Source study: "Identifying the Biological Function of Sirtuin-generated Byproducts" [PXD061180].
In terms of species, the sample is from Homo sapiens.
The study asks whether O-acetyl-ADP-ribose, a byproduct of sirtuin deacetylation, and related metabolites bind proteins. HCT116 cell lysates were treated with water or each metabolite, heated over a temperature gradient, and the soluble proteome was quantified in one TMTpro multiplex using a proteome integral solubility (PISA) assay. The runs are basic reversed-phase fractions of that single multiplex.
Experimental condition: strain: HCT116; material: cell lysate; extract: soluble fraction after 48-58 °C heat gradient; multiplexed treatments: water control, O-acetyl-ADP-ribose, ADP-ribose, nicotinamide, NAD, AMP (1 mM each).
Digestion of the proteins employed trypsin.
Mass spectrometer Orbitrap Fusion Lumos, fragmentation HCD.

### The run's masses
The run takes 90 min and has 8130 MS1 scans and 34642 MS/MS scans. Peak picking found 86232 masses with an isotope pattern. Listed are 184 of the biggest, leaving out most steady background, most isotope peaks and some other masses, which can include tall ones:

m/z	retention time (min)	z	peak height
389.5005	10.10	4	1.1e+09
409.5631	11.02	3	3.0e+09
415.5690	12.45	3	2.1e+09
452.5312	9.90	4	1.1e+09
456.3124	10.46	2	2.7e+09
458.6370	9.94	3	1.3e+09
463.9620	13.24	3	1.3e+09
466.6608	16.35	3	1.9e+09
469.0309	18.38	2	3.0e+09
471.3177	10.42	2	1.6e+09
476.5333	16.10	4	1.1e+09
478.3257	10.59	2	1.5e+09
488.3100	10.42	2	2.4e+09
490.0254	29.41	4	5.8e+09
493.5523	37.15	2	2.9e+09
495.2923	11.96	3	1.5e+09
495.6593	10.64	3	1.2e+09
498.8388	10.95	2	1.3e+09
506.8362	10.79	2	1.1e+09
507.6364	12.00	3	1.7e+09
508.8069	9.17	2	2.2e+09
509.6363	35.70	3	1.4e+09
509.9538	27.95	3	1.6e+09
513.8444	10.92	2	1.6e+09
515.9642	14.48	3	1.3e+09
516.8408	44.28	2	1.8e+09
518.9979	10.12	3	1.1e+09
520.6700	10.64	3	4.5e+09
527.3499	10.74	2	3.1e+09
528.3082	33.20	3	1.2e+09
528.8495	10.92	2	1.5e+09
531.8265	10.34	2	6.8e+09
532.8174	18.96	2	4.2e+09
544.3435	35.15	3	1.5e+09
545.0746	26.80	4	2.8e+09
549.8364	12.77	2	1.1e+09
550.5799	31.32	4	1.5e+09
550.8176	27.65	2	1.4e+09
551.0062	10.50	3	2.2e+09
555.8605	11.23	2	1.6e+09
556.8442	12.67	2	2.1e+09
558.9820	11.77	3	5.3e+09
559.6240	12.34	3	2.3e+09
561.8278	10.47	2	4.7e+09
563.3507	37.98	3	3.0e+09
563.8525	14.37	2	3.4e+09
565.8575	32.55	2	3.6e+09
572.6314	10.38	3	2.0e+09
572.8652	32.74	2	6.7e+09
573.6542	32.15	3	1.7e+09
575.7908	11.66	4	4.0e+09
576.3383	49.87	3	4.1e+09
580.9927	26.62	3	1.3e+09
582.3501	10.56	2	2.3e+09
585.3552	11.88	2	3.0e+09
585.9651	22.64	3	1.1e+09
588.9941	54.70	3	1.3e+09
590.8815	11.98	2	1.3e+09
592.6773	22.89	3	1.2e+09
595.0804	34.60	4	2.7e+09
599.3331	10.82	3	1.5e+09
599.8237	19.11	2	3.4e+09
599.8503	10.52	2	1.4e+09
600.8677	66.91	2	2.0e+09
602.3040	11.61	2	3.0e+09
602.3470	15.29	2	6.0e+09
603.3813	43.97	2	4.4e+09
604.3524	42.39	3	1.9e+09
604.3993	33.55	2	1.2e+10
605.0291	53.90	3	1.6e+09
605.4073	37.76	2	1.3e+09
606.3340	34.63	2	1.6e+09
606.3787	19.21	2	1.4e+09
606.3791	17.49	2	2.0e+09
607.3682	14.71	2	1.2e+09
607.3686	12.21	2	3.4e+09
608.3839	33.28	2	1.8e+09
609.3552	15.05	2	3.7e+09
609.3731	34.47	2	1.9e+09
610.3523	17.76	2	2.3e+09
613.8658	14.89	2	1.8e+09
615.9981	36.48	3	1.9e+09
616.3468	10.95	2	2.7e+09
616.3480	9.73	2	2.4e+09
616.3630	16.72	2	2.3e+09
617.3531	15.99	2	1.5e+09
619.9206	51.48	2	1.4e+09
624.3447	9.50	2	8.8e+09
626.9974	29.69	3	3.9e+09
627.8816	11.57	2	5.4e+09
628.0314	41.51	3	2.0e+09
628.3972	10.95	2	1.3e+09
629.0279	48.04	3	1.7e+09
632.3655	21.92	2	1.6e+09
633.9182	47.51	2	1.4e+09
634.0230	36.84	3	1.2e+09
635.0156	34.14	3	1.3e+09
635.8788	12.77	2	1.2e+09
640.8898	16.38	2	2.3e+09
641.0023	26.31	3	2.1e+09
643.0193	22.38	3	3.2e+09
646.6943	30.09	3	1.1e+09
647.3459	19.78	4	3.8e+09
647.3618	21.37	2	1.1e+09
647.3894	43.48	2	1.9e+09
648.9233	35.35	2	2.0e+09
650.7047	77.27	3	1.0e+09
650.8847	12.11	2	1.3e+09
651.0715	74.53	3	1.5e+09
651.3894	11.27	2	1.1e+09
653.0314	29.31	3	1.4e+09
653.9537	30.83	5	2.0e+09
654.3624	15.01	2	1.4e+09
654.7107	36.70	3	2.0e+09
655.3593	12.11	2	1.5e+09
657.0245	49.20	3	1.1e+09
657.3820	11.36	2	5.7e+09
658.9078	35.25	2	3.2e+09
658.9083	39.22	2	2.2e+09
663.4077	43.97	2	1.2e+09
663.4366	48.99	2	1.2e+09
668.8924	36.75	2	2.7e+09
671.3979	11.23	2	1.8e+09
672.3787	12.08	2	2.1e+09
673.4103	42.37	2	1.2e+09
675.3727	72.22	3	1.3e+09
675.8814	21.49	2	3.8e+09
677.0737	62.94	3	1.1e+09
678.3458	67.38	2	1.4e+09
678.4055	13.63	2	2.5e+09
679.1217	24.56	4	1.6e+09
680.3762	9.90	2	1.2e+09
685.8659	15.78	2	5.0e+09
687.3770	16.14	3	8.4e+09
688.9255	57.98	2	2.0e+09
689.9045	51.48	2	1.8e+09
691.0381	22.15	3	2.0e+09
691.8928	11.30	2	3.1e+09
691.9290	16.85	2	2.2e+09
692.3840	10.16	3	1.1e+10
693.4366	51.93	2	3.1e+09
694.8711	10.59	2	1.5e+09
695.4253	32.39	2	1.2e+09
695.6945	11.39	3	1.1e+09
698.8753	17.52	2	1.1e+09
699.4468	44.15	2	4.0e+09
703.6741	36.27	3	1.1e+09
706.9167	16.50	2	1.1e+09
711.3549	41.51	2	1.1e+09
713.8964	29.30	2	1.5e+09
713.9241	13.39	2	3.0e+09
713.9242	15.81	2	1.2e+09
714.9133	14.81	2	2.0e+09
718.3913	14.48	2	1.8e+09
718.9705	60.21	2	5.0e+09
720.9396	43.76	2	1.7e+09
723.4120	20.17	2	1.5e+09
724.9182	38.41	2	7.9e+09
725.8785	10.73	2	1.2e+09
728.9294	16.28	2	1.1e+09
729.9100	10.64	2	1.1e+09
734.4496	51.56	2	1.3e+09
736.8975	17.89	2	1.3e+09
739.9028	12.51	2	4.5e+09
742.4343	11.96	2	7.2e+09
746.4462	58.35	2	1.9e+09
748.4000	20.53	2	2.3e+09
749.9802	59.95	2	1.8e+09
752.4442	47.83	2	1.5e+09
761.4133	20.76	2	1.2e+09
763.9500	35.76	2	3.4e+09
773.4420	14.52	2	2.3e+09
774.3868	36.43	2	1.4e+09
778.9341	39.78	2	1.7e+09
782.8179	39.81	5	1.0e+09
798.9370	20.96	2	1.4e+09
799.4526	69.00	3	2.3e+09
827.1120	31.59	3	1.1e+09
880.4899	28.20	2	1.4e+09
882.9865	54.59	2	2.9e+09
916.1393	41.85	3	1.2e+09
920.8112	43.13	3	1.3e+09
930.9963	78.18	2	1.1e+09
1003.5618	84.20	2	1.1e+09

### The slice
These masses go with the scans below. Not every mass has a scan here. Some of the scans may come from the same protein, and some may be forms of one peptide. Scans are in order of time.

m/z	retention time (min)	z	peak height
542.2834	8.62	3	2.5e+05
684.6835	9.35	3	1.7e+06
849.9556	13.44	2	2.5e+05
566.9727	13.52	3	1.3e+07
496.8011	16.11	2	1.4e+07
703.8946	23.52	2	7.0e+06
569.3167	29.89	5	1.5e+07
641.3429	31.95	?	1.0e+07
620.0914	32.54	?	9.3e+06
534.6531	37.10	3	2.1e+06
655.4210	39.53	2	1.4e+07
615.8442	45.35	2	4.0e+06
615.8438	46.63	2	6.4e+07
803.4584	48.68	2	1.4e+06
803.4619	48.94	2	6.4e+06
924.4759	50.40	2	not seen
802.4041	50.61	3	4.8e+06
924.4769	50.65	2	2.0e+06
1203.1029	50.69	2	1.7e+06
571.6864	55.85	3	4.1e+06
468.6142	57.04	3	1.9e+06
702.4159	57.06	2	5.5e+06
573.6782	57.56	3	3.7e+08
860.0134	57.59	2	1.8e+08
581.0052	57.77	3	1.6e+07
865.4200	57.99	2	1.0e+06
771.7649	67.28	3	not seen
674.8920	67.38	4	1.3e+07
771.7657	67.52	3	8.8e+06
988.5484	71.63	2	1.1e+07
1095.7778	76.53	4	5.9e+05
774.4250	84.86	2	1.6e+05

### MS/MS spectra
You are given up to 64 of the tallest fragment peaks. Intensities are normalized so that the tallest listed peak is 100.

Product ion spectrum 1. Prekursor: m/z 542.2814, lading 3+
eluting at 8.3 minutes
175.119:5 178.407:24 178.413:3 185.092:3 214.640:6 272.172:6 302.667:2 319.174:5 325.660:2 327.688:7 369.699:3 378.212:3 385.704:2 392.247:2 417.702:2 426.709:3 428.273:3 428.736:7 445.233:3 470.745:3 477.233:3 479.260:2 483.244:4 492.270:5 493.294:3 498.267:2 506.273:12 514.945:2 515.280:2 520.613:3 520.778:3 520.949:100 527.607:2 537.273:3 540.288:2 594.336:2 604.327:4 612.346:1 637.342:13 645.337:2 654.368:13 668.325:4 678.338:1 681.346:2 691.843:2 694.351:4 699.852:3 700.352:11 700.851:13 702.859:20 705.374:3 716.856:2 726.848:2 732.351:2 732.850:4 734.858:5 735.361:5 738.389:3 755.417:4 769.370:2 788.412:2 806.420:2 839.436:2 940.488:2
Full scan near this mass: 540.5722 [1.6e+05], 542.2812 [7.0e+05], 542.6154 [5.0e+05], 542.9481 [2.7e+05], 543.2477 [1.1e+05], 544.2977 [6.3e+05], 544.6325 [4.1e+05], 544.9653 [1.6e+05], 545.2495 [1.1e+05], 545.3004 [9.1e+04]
Proposed sequence: [+304.2071]-SEM[+15.9949]TTTPERPR (99%)
Annotated peaks:
ion	m/z
y1	175.119
y2	272.172
y3	428.273
y3²⁺	214.640
y5	654.368
y5²⁺	327.688
y6	755.417
y6²⁺	378.212
y7²⁺	428.736
y8²⁺	479.260
b1	392.247
b3	668.325
b4	769.370
y4-NH3	540.288
y5-NH3	637.342
y5-NH3²⁺	319.174
y6-NH3	738.389
y6-NH3²⁺	369.699
y7-NH3	839.436
y8-NH3	940.488
y8-NH3²⁺	470.745
b3-CH4SO	604.327
b4-CH4SO	705.374
b5-CH4SO	806.420
b10-H2O²⁺	716.856
a2	493.294
precursor-CH4SO³⁺	520.949

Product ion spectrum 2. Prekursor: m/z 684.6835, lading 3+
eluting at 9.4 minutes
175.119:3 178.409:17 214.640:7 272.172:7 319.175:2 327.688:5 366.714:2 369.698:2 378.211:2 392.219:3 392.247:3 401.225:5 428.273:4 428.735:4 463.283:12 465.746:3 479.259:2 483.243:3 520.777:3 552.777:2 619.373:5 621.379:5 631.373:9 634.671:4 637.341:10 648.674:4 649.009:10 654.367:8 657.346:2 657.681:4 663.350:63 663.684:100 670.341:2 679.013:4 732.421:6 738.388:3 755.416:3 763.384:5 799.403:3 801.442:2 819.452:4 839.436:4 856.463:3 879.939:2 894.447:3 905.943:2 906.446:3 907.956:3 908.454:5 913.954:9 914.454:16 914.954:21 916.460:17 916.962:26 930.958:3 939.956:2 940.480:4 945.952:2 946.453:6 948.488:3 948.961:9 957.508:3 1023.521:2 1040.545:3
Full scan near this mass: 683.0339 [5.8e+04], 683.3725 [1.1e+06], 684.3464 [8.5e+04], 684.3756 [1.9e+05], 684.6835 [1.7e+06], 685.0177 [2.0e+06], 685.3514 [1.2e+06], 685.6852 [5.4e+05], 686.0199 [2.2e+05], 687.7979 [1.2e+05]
Relative to scan 1, the neutral mass is about 427.21 Da heavier. The peaks in common include that scan's y3, y3²⁺, y5, y5²⁺, y6, y6²⁺, y7²⁺ and y8²⁺.
Proposed sequence: [+304.2071]-SAPATSEM[+15.9949]TTTPERPR (99%)
Annotated peaks:
ion	m/z
y1	175.119
y2	272.172
y3	428.273
y3²⁺	214.640
y5	654.367
y5²⁺	327.688
y6	755.416
y6²⁺	378.211
y7	856.463
y7²⁺	428.735
y8	957.508
y8²⁺	479.259
y9²⁺	552.777
b1	392.247
b2	463.283
b4	631.373
b5	732.421
b6	819.452
b7	948.488
y5-NH3	637.341
y5-NH3²⁺	319.175
y6-NH3	738.388
y6-NH3²⁺	369.698
y7-NH3	839.436
y8-NH3	940.480
y9-CH4SO	1040.545
y9-CH4SO²⁺	520.777
b6-H2O	801.442
b15-NH3²⁺	930.958
precursor-CH4SO³⁺	663.350
precursor-NH3³⁺	679.013
precursor-CH4SO³⁺ isotope	663.684

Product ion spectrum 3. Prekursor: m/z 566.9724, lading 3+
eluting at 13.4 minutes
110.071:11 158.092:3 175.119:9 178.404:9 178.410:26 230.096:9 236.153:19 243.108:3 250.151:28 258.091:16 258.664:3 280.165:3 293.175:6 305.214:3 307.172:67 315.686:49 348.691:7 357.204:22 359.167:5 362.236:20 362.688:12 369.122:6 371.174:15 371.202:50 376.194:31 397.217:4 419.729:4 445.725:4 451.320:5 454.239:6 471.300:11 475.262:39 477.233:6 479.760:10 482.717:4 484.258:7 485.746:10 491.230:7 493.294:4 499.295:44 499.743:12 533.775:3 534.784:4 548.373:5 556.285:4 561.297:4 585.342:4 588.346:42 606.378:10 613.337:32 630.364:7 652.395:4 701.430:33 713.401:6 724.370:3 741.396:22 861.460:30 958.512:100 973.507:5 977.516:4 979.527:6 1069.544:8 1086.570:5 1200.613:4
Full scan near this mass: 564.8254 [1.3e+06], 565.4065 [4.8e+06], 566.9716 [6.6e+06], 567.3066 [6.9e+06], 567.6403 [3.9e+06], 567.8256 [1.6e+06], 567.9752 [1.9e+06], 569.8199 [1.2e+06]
Proposed sequence: [+304.2071]-GHNQPC[+57.0215]LLVGSGR (99%)
Annotated peaks:
ion	m/z
y1	175.119
y4	376.194
y5	475.262
y6	588.346
y7	701.430
y8	861.460
y9	958.512
y9²⁺	479.760
y10	1086.570
y11	1200.613
b1	362.236
b2	499.295
b2²⁺	250.151
b3	613.337
b3²⁺	307.172
b4	741.396
b4²⁺	371.202
b5²⁺	419.729
b6²⁺	499.743
b7²⁺	556.285
y1-NH3	158.092
y4-NH3	359.167
y10-NH3	1069.544
y10-H2O²⁺	534.784
b4-NH3	724.370
b4-NH3²⁺	362.688
b6-NH3²⁺	491.230
a2	471.300
a3	585.342
a4	713.401
precursor-NH3³⁺	561.297
internal PC[+57.0215]-CO	230.096
internal NQ	243.108
internal PC[+57.0215]	258.091
internal PC[+57.0215]L	371.174
internal PC[+57.0215]LL	484.258
Imm-H	110.071
whole tag	305.214

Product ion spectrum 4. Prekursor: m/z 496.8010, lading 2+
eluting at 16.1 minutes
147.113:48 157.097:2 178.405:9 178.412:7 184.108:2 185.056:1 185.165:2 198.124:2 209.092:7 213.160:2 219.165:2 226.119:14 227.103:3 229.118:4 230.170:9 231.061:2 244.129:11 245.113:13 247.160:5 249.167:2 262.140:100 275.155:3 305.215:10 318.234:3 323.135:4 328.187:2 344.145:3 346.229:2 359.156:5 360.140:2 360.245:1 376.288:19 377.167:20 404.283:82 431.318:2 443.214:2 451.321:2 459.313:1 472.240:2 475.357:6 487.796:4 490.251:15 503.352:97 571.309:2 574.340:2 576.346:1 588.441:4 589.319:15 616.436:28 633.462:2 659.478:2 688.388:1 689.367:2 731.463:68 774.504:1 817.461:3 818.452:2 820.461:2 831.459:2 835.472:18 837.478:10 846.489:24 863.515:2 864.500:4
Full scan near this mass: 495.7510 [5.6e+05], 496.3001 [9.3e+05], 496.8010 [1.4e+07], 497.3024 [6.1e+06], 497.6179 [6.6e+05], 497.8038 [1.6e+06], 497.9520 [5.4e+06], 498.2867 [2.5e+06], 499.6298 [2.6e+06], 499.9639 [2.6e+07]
Proposed sequence: [+304.2071]-VVLDVGS (85%)
Annotated peaks:
ion	m/z
y3	262.140
y4	377.167
y5	490.251
y6	589.319
b1	404.283
b2	503.352
b3	616.436
b4	731.463
y3-H2O	244.129
y4-H2O	359.156
y5-H2O	472.240
y6-H2O	571.309
a1	376.288
a2	475.357
a3	588.441
precursor-H2O²⁺	487.796
internal VG	157.097
internal VL-CO	185.165
internal VL	213.160
internal LD	229.118
internal VLD	328.187
whole tag	305.215

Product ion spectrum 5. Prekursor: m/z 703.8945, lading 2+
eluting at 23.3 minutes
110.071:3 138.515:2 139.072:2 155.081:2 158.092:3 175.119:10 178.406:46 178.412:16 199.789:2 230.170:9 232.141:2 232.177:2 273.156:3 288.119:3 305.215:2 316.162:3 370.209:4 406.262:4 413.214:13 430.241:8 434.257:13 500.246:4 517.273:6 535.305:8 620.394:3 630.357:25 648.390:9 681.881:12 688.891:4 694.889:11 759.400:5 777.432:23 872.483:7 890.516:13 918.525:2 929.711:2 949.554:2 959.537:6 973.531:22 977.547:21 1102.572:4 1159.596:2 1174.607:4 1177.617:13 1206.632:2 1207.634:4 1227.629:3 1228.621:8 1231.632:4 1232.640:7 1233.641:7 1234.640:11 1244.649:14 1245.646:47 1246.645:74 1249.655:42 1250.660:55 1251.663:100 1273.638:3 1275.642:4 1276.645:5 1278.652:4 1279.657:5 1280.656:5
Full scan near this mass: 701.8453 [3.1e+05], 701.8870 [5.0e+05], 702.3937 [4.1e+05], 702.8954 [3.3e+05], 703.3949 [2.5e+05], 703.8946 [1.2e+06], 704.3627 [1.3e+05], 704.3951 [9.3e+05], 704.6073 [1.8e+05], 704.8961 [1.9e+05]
Proposed sequence: [+304.2071]-ETIELSPTGR (99%)
Annotated peaks:
ion	m/z
y1	175.119
y2	232.141
y4	430.241
y5	517.273
y6	630.357
y7	759.400
y8	872.483
y9	973.531
b1	434.257
b2	535.305
b3	648.390
b4	777.432
b5	890.516
b6	977.547
y1-NH3	158.092
y3-NH3	316.162
y4-NH3	413.214
y5-NH3	500.246
b6-H2O	959.537
a1	406.262
a3	620.394
a6	949.554
precursor-H2O²⁺	694.889
whole tag	305.215

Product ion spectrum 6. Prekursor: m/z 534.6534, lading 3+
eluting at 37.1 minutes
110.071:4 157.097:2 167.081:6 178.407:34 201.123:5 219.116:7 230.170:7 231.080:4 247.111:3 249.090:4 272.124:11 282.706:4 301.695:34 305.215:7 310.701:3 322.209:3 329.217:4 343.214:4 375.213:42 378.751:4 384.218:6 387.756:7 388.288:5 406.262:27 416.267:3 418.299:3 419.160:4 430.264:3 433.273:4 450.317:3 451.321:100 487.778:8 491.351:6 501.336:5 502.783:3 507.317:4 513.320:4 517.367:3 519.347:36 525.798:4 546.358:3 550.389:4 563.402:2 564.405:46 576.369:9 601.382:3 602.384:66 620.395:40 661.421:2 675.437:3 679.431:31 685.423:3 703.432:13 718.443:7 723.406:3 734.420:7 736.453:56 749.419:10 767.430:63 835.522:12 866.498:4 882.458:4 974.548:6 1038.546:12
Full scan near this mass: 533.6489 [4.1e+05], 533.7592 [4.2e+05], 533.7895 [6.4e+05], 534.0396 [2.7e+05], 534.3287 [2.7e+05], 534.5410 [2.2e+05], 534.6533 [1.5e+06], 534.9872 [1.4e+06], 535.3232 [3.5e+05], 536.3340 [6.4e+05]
Proposed sequence: [+304.2071]-TITM[+15.9949]VGDLK[+304.2071] (99%)
Annotated peaks:
ion	m/z
y1	451.321
y2	564.405
y2²⁺	282.706
y3	679.431
y4	736.453
y5	835.522
b1	406.262
b2	519.347
b3	620.395
b4	767.430
b5	866.498
b7	1038.546
y3-H2O	661.421
y4-H2O	718.443
b2-H2O	501.336
b3-H2O	602.384
b4-CH4SO	703.432
b4-H2O	749.419
b7-CH4SO	974.548
a2	491.351
precursor-CH4SO³⁺	513.320
internal VG	157.097
internal M[+15.9949]V-CO	219.116
internal TM[+15.9949]-H2O	231.080
internal M[+15.9949]V	247.111
internal TM[+15.9949]	249.090
internal VGD	272.124
internal M[+15.9949]VGD	419.160
whole tag	305.215

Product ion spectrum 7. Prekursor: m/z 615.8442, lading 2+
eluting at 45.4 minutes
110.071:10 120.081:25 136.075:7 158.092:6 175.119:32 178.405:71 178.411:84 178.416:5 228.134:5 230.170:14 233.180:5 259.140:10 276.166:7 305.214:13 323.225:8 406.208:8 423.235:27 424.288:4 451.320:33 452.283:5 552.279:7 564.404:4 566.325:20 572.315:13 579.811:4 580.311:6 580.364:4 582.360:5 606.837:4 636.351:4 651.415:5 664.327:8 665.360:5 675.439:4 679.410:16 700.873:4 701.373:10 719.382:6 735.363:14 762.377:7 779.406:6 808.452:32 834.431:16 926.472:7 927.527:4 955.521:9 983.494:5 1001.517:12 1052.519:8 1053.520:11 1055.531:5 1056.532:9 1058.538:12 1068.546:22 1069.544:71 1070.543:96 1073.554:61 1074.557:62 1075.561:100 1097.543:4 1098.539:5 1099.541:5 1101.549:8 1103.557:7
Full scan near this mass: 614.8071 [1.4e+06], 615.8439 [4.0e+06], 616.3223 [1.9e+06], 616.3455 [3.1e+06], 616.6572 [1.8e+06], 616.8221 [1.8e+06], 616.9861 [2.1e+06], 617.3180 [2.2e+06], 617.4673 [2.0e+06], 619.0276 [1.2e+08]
Proposed sequence: [+304.2071]-FNIEFTR (99%)
Annotated peaks:
ion	m/z
y1	175.119
y2	276.166
y3	423.235
y4	552.279
y5	665.360
y6	779.406
b1	452.283
b2	566.325
b3	679.410
b4	808.452
b5	955.521
y1-NH3	158.092
y2-NH3	259.140
y3-NH3	406.208
y6-NH3	762.377
a1	424.288
a3	651.415
a5	927.527
precursor-H2O²⁺	606.837
Imm-F	120.081
whole tag	305.214

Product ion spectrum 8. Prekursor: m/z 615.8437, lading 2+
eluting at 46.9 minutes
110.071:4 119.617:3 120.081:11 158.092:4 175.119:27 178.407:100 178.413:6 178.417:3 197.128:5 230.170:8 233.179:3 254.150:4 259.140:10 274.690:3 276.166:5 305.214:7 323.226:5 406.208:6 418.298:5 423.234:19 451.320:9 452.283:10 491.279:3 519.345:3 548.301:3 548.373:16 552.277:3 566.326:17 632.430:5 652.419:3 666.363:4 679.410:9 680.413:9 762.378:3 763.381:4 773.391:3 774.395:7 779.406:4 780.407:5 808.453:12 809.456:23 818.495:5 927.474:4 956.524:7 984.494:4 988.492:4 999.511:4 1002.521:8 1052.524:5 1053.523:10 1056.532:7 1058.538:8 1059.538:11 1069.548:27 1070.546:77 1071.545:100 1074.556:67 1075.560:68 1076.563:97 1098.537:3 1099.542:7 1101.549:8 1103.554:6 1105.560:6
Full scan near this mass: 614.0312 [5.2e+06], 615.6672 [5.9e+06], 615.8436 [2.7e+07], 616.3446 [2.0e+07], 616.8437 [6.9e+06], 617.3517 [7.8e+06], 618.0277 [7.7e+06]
The same precursor as scan 7, but 2 min later. Shared peaks include that scan's b2, b3, b4, y1, y2, y3, y4 and y6.
Proposed sequence: [+304.2071]-FNIEFTR (99%)
Annotated peaks:
ion	m/z
y1	175.119
y2	276.166
y3	423.234
y4	552.277
y6	779.406
b1	452.283
b2	566.326
b3	679.410
b4	808.453
y1-NH3	158.092
y2-NH3	259.140
y3-NH3	406.208
y6-NH3	762.378
Imm-F	120.081
whole tag	305.214

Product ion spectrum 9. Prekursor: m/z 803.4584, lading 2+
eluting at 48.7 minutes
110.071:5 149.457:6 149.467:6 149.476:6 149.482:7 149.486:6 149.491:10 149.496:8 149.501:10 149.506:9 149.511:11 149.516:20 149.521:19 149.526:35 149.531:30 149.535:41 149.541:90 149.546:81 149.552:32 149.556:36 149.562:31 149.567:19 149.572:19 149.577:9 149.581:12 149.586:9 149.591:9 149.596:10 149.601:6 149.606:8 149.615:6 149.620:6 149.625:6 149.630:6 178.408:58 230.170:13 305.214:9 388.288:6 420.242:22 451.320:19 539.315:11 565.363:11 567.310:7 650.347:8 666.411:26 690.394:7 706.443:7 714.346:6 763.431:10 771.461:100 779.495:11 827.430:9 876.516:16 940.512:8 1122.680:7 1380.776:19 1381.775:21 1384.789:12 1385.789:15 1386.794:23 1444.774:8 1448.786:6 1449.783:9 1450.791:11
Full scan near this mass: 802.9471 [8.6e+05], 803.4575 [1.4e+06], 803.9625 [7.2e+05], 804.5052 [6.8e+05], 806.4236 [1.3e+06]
Proposed sequence: [+304.2071]-DFM[+15.9949]LITNK[+304.2071] (90%)
Annotated peaks:
ion	m/z
y1	451.320
y2	565.363
y3	666.411
y4	779.495
b1	420.242
b2	567.310
b3	714.346
b4	827.430
b5	940.512
y7-CH4SO	1122.680
b3-CH4SO	650.347
b4-CH4SO	763.431
b5-CH4SO	876.516
a2	539.315
precursor-CH4SO²⁺	771.461
whole tag	305.214

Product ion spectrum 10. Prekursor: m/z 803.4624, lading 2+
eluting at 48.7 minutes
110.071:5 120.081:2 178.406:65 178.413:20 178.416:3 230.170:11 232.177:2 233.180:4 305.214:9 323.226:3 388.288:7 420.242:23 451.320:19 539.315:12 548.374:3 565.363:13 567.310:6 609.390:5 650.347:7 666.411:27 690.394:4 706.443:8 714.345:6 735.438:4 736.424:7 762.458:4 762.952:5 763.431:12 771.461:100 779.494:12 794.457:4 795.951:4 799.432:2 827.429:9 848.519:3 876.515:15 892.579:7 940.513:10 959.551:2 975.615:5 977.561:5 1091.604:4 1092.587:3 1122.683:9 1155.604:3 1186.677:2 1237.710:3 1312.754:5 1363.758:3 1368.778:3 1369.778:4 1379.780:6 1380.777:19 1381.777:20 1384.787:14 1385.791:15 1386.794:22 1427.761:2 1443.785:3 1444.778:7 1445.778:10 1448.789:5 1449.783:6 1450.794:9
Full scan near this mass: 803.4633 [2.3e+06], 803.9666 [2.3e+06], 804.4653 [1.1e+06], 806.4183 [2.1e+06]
Same precursor as scan 9 and at about the same time. Recurring here: scan 9's b2, b3, b4, b5, y1, y2, y3 and y4.
Proposed sequence: [+304.2071]-DFM[+15.9949]LITNK[+304.2071] (99%)
Annotated peaks:
ion	m/z
y1	451.320
y2	565.363
y3	666.411
y4	779.494
y5	892.579
y7	1186.677
b1	420.242
b2	567.310
b3	714.345
b4	827.429
b5	940.513
b7	1155.604
y6-CH4SO	975.615
y7-CH4SO	1122.683
b3-CH4SO	650.347
b4-CH4SO	763.431
b5-CH4SO	876.515
b6-CH4SO	977.561
b7-CH4SO	1091.604
a2	539.315
a4	799.432
precursor-CH4SO²⁺	771.461
precursor-H2O²⁺	794.457
Imm-F	120.081
whole tag	305.214

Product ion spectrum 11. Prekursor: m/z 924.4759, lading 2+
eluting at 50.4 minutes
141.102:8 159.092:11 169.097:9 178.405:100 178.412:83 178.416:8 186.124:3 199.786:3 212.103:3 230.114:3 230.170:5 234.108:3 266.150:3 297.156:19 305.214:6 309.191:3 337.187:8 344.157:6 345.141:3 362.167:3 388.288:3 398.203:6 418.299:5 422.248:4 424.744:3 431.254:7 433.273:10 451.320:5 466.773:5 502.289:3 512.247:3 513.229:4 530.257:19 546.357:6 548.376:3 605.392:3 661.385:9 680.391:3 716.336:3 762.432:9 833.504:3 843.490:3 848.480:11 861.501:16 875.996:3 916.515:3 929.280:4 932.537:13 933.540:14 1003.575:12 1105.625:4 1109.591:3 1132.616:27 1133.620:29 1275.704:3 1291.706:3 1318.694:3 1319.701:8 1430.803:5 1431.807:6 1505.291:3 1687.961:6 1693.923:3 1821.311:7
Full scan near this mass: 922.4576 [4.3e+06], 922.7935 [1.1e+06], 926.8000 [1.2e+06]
Proposed sequence: [+304.2071]-QIDTVAAEWPAQTN (99%)
Annotated peaks:
ion	m/z
y2	234.108
y3	362.167
y5	530.257
y6	716.336
b1	433.273
b2	546.357
b3	661.385
b4	762.432
b5	861.501
b6	932.537
b7	1003.575
b8	1132.616
b9	1318.694
y3-H2O	344.157
y3-NH3	345.141
y5-H2O	512.247
y5-NH3	513.229
b5-H2O	843.490
a5	833.504
internal PAQ	297.156
internal PAQT	398.203
Imm-W	159.092
whole tag	305.214
b6 isotope	933.540
b8 isotope	1133.620

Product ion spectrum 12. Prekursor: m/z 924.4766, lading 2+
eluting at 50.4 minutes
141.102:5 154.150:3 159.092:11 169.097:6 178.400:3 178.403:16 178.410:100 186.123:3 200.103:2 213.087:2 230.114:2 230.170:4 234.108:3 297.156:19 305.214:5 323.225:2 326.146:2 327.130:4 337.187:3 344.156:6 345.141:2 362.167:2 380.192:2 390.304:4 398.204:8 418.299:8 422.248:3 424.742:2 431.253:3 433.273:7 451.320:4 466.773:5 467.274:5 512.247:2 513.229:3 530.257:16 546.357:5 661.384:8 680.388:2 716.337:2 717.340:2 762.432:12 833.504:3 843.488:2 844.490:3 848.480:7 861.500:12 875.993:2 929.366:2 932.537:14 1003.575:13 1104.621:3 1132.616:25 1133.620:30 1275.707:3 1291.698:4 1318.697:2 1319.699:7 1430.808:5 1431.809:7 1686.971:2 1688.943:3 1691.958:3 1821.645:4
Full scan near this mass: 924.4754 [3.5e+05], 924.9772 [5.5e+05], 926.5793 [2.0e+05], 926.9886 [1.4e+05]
The same precursor as scan 11 and at about the same time. Shared peaks include scan 11's b6, b7, b8, b9, y2, y3, y5 and y6.
Proposed sequence: [+304.2071]-QIDTVAAEWPAQTN (99%)
Annotated peaks:
ion	m/z
y2	234.108
y3	362.167
y5	530.257
y6	716.337
b1	433.273
b2	546.357
b3	661.384
b4	762.432
b5	861.500
b6	932.537
b7	1003.575
b8	1132.616
b9	1318.697
y3-H2O	344.156
y3-NH3	345.141
y5-H2O	512.247
y5-NH3	513.229
b5-H2O	843.488
a5	833.504
a8	1104.621
internal PAQ	297.156
internal PAQT	398.204
Imm-W	159.092
whole tag	305.214
b8 isotope	1133.620

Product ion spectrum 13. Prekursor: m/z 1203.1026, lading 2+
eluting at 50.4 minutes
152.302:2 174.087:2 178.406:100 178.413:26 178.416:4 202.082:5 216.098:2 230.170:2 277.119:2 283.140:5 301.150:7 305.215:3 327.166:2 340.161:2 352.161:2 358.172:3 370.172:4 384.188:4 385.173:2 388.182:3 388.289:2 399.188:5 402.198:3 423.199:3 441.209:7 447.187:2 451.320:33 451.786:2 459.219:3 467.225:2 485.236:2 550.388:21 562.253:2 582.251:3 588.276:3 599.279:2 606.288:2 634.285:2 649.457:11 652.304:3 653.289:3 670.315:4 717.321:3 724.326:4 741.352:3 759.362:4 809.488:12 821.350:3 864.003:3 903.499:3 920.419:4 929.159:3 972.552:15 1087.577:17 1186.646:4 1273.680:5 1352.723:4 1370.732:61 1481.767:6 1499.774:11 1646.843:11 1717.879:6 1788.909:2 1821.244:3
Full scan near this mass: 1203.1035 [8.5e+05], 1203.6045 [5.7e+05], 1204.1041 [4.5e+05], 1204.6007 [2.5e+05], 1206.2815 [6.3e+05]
Proposed sequence: NSVTGGTAAFEPSVDYC[+57.0215]VVK[+304.2071] (99%)
Annotated peaks:
ion	m/z
y1	451.320
y2	550.388
y3	649.457
y4	809.488
y5	972.552
y6	1087.577
y7	1186.646
y8	1273.680
y9	1370.732
y10	1499.774
y11	1646.843
y12	1717.879
y13	1788.909
b2	202.082
b3	301.150
b4	402.198
b5	459.219
b9	759.362
y9-H2O	1352.723
y10-H2O	1481.767
b3-H2O	283.140
b4-H2O	384.188
b4-NH3	385.173
b5-H2O	441.209
b7-H2O	599.279
b8-H2O	670.315
b9-H2O	741.352
a2	174.087
internal TGG	216.098
internal FE	277.119
internal PSVD	399.188
internal PSVDY	562.253
whole tag	305.215

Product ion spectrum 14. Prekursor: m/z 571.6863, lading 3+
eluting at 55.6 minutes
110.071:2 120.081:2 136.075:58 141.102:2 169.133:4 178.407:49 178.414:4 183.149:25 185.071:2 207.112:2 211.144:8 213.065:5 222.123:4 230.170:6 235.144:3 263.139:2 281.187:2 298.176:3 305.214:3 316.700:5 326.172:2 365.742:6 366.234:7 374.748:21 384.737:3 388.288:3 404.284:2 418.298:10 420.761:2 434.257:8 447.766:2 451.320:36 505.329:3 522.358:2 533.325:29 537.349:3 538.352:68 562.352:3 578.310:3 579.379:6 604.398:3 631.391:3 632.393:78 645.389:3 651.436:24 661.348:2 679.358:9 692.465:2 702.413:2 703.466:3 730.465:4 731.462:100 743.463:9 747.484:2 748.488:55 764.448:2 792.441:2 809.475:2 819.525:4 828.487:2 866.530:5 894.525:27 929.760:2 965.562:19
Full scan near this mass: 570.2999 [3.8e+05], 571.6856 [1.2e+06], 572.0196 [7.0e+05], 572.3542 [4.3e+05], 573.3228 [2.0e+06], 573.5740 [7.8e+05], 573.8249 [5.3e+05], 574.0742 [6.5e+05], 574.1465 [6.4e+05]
Proposed sequence: [+304.2071]-EVVVYAPLSK[+304.2071] (99%)
Annotated peaks:
ion	m/z
y1	451.320
y2	538.352
y3	651.436
y4	748.488
y4²⁺	374.748
y5	819.525
b1	434.257
b2	533.325
b3	632.393
b4	731.462
b5	894.525
b6	965.562
y4-H2O²⁺	365.742
y4-NH3²⁺	366.234
y9-H2O²⁺	631.391
a2	505.329
a3	604.398
a4	703.466
a5	866.530
internal PL-CO	183.149
internal PL	211.144
internal VY-CO	235.144
internal VY	263.139
internal PLS	298.176
Imm-Y	136.075
whole tag	305.214

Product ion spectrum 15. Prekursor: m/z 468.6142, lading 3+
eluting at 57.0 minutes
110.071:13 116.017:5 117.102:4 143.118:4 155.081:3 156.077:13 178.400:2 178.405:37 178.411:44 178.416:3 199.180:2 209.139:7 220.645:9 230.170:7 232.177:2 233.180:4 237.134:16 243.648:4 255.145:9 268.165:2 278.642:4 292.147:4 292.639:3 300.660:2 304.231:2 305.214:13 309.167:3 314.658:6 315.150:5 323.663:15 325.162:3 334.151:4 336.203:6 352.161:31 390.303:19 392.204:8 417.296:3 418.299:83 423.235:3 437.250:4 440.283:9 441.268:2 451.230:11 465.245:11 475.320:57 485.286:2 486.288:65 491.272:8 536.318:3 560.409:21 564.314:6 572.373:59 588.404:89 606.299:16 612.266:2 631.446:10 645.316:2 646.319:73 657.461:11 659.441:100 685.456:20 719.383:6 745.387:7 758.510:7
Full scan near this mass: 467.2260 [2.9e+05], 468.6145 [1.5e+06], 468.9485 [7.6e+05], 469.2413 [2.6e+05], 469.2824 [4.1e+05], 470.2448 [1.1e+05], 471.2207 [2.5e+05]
Proposed sequence: [+304.2071]-LPGLIDVHVH (98%)
Annotated peaks:
ion	m/z
y1	156.077
y2	255.145
y3	392.204
y4	491.272
y5	606.299
y6	719.383
b1	418.299
b3	572.373
b4	685.456
y2-H2O	237.134
a1	390.303
a4	657.461
internal PGL	268.165
internal VHV	336.203
internal DVH	352.161
internal LIDV	441.268
internal DVHV	451.230
internal IDVH	465.245
Imm-H	110.071
whole tag	305.214

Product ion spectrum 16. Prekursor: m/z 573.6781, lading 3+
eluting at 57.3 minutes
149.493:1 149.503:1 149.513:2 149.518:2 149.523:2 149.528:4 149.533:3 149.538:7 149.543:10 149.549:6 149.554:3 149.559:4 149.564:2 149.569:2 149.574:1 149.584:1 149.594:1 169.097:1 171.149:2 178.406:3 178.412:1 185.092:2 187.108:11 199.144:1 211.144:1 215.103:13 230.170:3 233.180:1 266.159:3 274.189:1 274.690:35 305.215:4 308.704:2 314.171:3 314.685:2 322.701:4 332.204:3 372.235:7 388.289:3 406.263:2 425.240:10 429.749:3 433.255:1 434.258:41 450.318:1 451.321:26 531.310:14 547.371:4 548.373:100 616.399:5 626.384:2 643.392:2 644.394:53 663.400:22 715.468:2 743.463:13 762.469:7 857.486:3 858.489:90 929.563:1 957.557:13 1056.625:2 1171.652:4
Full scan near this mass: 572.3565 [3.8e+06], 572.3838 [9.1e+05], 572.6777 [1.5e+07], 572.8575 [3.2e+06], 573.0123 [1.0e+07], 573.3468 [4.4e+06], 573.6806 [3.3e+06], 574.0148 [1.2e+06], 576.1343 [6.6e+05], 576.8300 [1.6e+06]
Proposed sequence: [+304.2071]-EPLVDVVDPK[+304.2071] (99%)
Annotated peaks:
ion	m/z
y1	451.321
y2	548.373
y2²⁺	274.690
y3	663.400
y3²⁺	332.204
y4	762.469
y9²⁺	643.392
b1	434.258
b2	531.310
b3	644.394
b4	743.463
b5	858.489
b6	957.557
b7	1056.625
b8	1171.652
b3-H2O	626.384
a1	406.263
a3	616.399
a4	715.468
a6	929.563
internal VV-CO	171.149
internal VD-CO	187.108
internal VV	199.144
internal PL	211.144
internal VD	215.103
internal VDV	314.171
internal PLVD	425.240
whole tag	305.215

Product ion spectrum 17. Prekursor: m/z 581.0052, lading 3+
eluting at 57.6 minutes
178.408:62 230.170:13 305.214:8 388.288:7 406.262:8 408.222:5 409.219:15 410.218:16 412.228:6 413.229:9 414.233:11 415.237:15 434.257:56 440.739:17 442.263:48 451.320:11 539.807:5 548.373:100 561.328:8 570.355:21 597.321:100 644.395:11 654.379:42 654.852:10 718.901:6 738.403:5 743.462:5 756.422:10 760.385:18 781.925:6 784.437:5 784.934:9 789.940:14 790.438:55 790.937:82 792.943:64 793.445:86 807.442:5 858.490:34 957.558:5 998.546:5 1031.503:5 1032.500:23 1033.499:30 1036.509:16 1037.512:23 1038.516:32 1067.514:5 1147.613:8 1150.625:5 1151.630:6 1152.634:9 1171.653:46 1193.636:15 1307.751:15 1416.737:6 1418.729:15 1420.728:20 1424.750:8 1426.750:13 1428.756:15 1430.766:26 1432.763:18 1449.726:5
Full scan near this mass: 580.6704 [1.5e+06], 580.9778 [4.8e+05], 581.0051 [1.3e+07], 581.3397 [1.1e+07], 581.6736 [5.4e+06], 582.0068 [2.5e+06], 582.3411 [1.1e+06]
Proposed sequence: not identified

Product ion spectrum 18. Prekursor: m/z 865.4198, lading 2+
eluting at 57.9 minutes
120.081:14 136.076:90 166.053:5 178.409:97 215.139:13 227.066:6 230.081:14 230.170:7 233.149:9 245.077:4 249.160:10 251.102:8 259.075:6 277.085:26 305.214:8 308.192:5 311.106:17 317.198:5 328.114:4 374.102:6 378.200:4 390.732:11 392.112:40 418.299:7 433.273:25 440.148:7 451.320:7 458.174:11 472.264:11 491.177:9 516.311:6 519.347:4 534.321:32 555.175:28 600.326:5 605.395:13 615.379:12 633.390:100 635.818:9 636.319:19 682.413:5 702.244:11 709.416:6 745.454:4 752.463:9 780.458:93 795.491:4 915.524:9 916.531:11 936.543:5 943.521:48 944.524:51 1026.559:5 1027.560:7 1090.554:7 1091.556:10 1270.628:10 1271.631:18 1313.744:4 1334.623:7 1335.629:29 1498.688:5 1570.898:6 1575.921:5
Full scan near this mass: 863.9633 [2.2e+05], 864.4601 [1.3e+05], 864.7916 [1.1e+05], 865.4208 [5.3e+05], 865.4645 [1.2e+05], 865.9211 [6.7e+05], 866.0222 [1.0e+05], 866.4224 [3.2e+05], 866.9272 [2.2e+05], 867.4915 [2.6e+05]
Proposed sequence: [+304.2071]-QTVFYM[+15.9949]EDYLT (99%)
Annotated peaks:
ion	m/z
y2	233.149
b1	433.273
b2	534.321
b3	633.390
b4	780.458
b5	943.521
b6	1090.554
b8	1334.623
y2-H2O	215.139
y3-H2O	378.200
b2-H2O	516.311
b3-H2O	615.379
b6-CH4SO	1026.559
b8-CH4SO	1270.628
a3	605.395
a4	752.463
a5	915.524
internal ED-H2O	227.066
internal ED	245.077
internal M[+15.9949]E-H2O	259.075
internal M[+15.9949]E	277.085
internal YM[+15.9949]	311.106
internal M[+15.9949]ED-H2O	374.102
internal M[+15.9949]ED	392.112
internal YM[+15.9949]E	440.148
internal FYM[+15.9949]	458.174
internal YM[+15.9949]ED	555.175
Imm-F	120.081
Imm-Y	136.076
whole tag	305.214
b5 isotope	944.524

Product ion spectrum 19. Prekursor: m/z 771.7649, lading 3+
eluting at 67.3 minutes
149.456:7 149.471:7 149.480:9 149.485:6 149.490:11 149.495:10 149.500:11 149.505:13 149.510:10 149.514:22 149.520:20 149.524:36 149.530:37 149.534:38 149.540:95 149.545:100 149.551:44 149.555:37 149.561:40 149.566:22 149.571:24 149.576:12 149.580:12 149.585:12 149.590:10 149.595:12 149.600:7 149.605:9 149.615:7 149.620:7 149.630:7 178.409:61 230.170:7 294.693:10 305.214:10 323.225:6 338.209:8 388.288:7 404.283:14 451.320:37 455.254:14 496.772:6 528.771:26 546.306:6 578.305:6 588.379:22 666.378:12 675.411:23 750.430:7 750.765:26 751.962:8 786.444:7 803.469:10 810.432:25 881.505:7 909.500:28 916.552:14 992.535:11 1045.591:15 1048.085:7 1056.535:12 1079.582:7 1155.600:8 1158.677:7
Proposed sequence: [+304.2071]-VFDSGVM[+15.9949]VIELQSHK[+304.2071] (99%)
Annotated peaks:
ion	m/z
y1	451.320
y2	588.379
y2²⁺	294.693
y3	675.411
y3²⁺	338.209
y4	803.469
y5	916.552
y6	1045.591
y7	1158.677
b1	404.283
b3	666.378
b5	810.432
b6	909.500
b7	1056.535
b8	1155.600
y4-NH3	786.444
b7-CH4SO	992.535
a6	881.505
precursor-CH4SO³⁺	750.430
whole tag	305.214

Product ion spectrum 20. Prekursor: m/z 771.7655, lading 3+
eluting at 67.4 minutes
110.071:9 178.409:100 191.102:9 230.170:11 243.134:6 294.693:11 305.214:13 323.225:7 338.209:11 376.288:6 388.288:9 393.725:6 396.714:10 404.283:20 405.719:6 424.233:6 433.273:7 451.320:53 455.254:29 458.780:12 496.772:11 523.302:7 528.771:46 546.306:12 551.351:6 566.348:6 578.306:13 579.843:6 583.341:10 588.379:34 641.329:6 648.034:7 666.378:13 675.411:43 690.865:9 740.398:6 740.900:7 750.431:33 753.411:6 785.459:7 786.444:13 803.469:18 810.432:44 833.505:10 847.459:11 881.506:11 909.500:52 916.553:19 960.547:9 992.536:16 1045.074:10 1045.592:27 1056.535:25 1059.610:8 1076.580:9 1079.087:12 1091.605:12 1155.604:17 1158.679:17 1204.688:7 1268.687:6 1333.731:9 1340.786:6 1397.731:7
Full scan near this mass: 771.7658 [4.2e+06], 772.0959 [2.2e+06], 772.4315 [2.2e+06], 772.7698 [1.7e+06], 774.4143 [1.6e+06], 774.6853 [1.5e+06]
The same precursor as scan 19 and at about the same time. Shared peaks include scan 19's y2, y2²⁺, y3, y3²⁺, y4, y5, y6 and y7.
Proposed sequence: [+304.2071]-VFDSGVM[+15.9949]VIELQSHK[+304.2071] (99%)
Annotated peaks:
ion	m/z
y1	451.320
y2	588.379
y2²⁺	294.693
y3	675.411
y3²⁺	338.209
y4	803.469
y5	916.553
y5²⁺	458.780
y6	1045.592
y6²⁺	523.302
y7	1158.679
y7²⁺	579.843
b1	404.283
b2	551.351
b3	666.378
b4	753.411
b5	810.432
b6	909.500
b7	1056.535
b8	1155.604
b9	1268.687
b10	1397.731
y4-H2O	785.459
y4-NH3	786.444
y4-NH3²⁺	393.725
y9-CH4SO	1340.786
b7-CH4SO	992.536
b8-CH4SO	1091.605
b9-CH4SO	1204.688
b10-CH4SO	1333.731
a1	376.288
a6	881.506
precursor-CH4SO³⁺	750.431
internal IE	243.134
Imm-H	110.071
whole tag	305.214

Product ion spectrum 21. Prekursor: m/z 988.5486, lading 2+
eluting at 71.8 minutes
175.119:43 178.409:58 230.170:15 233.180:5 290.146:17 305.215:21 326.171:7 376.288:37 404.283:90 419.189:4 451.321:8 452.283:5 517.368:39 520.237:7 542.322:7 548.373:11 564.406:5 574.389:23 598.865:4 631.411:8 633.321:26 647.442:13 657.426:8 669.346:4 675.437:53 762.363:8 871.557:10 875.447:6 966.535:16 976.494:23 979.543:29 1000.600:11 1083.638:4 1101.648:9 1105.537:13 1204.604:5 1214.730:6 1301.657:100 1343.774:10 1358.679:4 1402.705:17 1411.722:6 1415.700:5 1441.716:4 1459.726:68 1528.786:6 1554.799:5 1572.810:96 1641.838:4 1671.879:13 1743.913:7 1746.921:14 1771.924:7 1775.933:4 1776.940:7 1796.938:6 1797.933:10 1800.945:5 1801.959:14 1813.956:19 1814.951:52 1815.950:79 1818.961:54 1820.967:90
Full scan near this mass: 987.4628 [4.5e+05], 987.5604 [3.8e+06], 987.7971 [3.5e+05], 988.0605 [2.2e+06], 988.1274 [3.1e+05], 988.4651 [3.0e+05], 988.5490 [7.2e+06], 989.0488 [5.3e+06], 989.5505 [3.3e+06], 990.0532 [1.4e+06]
Proposed sequence: [+304.2071]-VLGTPVETIELTEDR (99%)
Annotated peaks:
ion	m/z
y1	175.119
y2	290.146
y3	419.189
y4	520.237
y5	633.321
y6	762.363
y7	875.447
y8	976.494
y9	1105.537
y10	1204.604
y11	1301.657
y12	1402.705
y13	1459.726
y14	1572.810
b1	404.283
b2	517.368
b3	574.389
b4	675.437
b6	871.557
b7	1000.600
b8	1101.648
b9	1214.730
b10	1343.774
y13-H2O	1441.716
y14-H2O	1554.799
b4-H2O	657.426
b8-H2O	1083.638
a1	376.288
a4	647.442
precursor-H2O²⁺	979.543
internal PVE	326.171
internal PVETIE	669.346
whole tag	305.215

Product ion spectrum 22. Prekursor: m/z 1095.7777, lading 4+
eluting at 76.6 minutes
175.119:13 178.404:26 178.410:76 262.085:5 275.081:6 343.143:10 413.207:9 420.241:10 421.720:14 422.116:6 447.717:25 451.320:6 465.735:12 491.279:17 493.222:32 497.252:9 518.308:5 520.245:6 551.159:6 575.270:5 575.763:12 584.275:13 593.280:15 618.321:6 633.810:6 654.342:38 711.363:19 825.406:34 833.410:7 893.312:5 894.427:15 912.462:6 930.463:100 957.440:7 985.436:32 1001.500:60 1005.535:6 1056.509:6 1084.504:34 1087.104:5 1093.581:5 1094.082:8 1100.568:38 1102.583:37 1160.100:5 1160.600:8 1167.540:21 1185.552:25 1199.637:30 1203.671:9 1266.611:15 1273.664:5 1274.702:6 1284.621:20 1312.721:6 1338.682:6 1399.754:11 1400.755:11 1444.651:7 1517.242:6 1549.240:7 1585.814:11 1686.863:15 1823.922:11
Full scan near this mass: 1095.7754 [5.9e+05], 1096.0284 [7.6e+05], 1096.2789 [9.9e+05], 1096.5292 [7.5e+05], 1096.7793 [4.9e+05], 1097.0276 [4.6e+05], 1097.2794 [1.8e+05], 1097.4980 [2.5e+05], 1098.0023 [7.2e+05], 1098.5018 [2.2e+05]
Proposed sequence: [+304.2071]-DAYGNC[+57.0215]VTVC[+57.0215]NM[+15.9949]ENLDPLGIHTGESIVVAPSQTLNDR (99%)
Annotated peaks:
ion	m/z
y1	175.119
y5	618.321
y7	833.410
y8	930.463
y8²⁺	465.735
y9	1001.500
y10	1100.568
y11	1199.637
y12	1312.721
y13	1399.754
y15	1585.814
y16	1686.863
y17	1823.922
y17²⁺	912.462
y21²⁺	1102.583
y22²⁺	1160.100
y24²⁺	1273.664
b1	420.241
b2	491.279
b3	654.342
b4	711.363
b5	825.406
b6	985.436
b7	1084.504
b8	1185.552
b9	1284.621
b10	1444.651
y21-H2O²⁺	1093.581
y21-NH3²⁺	1094.082
b8-H2O	1167.540
b9-H2O	1266.611
a6	957.440
a7	1056.509
internal NM[+15.9949]	262.085
internal NC[+57.0215]	275.081
internal C[+57.0215]NM[+15.9949]	422.116
internal PLGIH	518.308
internal C[+57.0215]NM[+15.9949]E	551.159
y22²⁺ isotope	1160.600
y13 isotope	1400.755

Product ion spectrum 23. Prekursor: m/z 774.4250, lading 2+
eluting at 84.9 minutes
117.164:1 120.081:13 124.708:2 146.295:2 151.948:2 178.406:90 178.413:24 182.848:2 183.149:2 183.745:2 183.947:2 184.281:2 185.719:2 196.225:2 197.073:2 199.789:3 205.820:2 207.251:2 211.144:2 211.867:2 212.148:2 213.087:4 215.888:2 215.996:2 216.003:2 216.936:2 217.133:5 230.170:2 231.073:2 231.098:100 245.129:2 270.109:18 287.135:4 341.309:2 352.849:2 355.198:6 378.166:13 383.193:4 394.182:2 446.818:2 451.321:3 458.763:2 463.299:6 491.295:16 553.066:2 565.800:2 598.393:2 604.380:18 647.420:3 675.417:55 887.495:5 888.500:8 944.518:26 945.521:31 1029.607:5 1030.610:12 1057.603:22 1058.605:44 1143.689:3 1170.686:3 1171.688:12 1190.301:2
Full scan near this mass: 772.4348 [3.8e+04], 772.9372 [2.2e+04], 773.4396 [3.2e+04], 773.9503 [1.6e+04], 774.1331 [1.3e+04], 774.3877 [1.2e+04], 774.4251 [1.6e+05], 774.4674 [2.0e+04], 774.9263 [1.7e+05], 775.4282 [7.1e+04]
Proposed sequence: [+304.2071]-WLAPDGLIFPD (99%)
Annotated peaks:
ion	m/z
y2	231.098
y3	378.166
b1	491.295
b2	604.380
b3	675.417
b5	887.495
b6	944.518
b7	1057.603
b8	1170.686
y2-H2O	213.087
a1	463.299
a3	647.420
a7	1029.607
internal FP-CO	217.133
internal FP	245.129
internal PDG	270.109
internal PDGL	383.193
Imm-F	120.081
b6 isotope	945.521

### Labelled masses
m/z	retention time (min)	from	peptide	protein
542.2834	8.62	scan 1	[+304.2071]-SEM[+15.9949]TTTPERPR	CAD
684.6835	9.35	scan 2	[+304.2071]-SAPATSEM[+15.9949]TTTPERPR	CAD
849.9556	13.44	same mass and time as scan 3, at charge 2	[+304.2071]-GHNQPC[+57.0215]LLVGSGR	CAD
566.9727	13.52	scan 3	[+304.2071]-GHNQPC[+57.0215]LLVGSGR	CAD
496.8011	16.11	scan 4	[+304.2071]-VVLDVGS	PRMT1 (or a close relative)
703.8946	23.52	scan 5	[+304.2071]-ETIELSPTGR	HELLS
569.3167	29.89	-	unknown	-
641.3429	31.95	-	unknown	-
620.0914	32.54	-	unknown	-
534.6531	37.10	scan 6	[+304.2071]-TITM[+15.9949]VGDLK[+304.2071]	CAD
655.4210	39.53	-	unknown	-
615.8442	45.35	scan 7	[+304.2071]-FNIEFTR	PRMT1
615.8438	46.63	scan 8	[+304.2071]-FNIEFTR	PRMT1
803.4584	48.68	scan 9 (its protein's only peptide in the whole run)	[+304.2071]-DFM[+15.9949]LITNK[+304.2071]	CHURC1 (rests on one peptide)
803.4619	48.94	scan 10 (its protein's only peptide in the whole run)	[+304.2071]-DFM[+15.9949]LITNK[+304.2071]	CHURC1 (rests on one peptide)
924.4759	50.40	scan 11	[+304.2071]-QIDTVAAEWPAQTN	CAD
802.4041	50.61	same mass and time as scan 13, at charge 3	NSVTGGTAAFEPSVDYC[+57.0215]VVK[+304.2071]	CAD
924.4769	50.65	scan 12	[+304.2071]-QIDTVAAEWPAQTN	CAD
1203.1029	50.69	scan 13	NSVTGGTAAFEPSVDYC[+57.0215]VVK[+304.2071]	CAD
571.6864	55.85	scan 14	[+304.2071]-EVVVYAPLSK[+304.2071]	HELLS
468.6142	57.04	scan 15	[+304.2071]-LPGLIDVHVH	CAD
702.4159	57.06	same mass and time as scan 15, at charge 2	[+304.2071]-LPGLIDVHVH	CAD
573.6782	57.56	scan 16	[+304.2071]-EPLVDVVDPK[+304.2071]	PRMT1
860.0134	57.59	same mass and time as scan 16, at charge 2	[+304.2071]-EPLVDVVDPK[+304.2071]	PRMT1
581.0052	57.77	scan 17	unknown	-
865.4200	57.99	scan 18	[+304.2071]-QTVFYM[+15.9949]EDYLT	PRMT1
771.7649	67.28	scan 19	[+304.2071]-VFDSGVM[+15.9949]VIELQSHK[+304.2071]	VPS36
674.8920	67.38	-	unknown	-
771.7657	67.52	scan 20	[+304.2071]-VFDSGVM[+15.9949]VIELQSHK[+304.2071]	VPS36
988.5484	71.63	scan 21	[+304.2071]-VLGTPVETIELTEDR	CAD
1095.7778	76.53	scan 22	[+304.2071]-DAYGNC[+57.0215]VTVC[+57.0215]NM[+15.9949]ENLDPLGIHTGESIVVAPSQTLNDR	CAD
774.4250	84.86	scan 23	[+304.2071]-WLAPDGLIFPD	PRMT1

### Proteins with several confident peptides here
- Scans 1, 2, 3, 6, 11, 12, 13, 15, 21 and 22: 9 peptides of Multifunctional protein CAD (CAD, P27708). These scans cover residues 275-287, 501-515, 607-643, 720-739, 902-915, 1464-1473, 1823-1838 and 2074-2082 of its 2225 residues.
- Scans 4, 7, 8, 16, 18 and 23: 5 peptides of Protein arginine N-methyltransferase 1 (PRMT1, Q99873). These scans cover residues 91-97, 184-194, 234-243, 288-294 and 314-324 of its 371 residues. 1 of the peptides could also come from a close relative.
- Scans 5 and 14: 2 peptides of Lymphoid-specific helicase (HELLS, Q9NRZ9). These scans cover residues 465-474 and 498-507 of its 838 residues.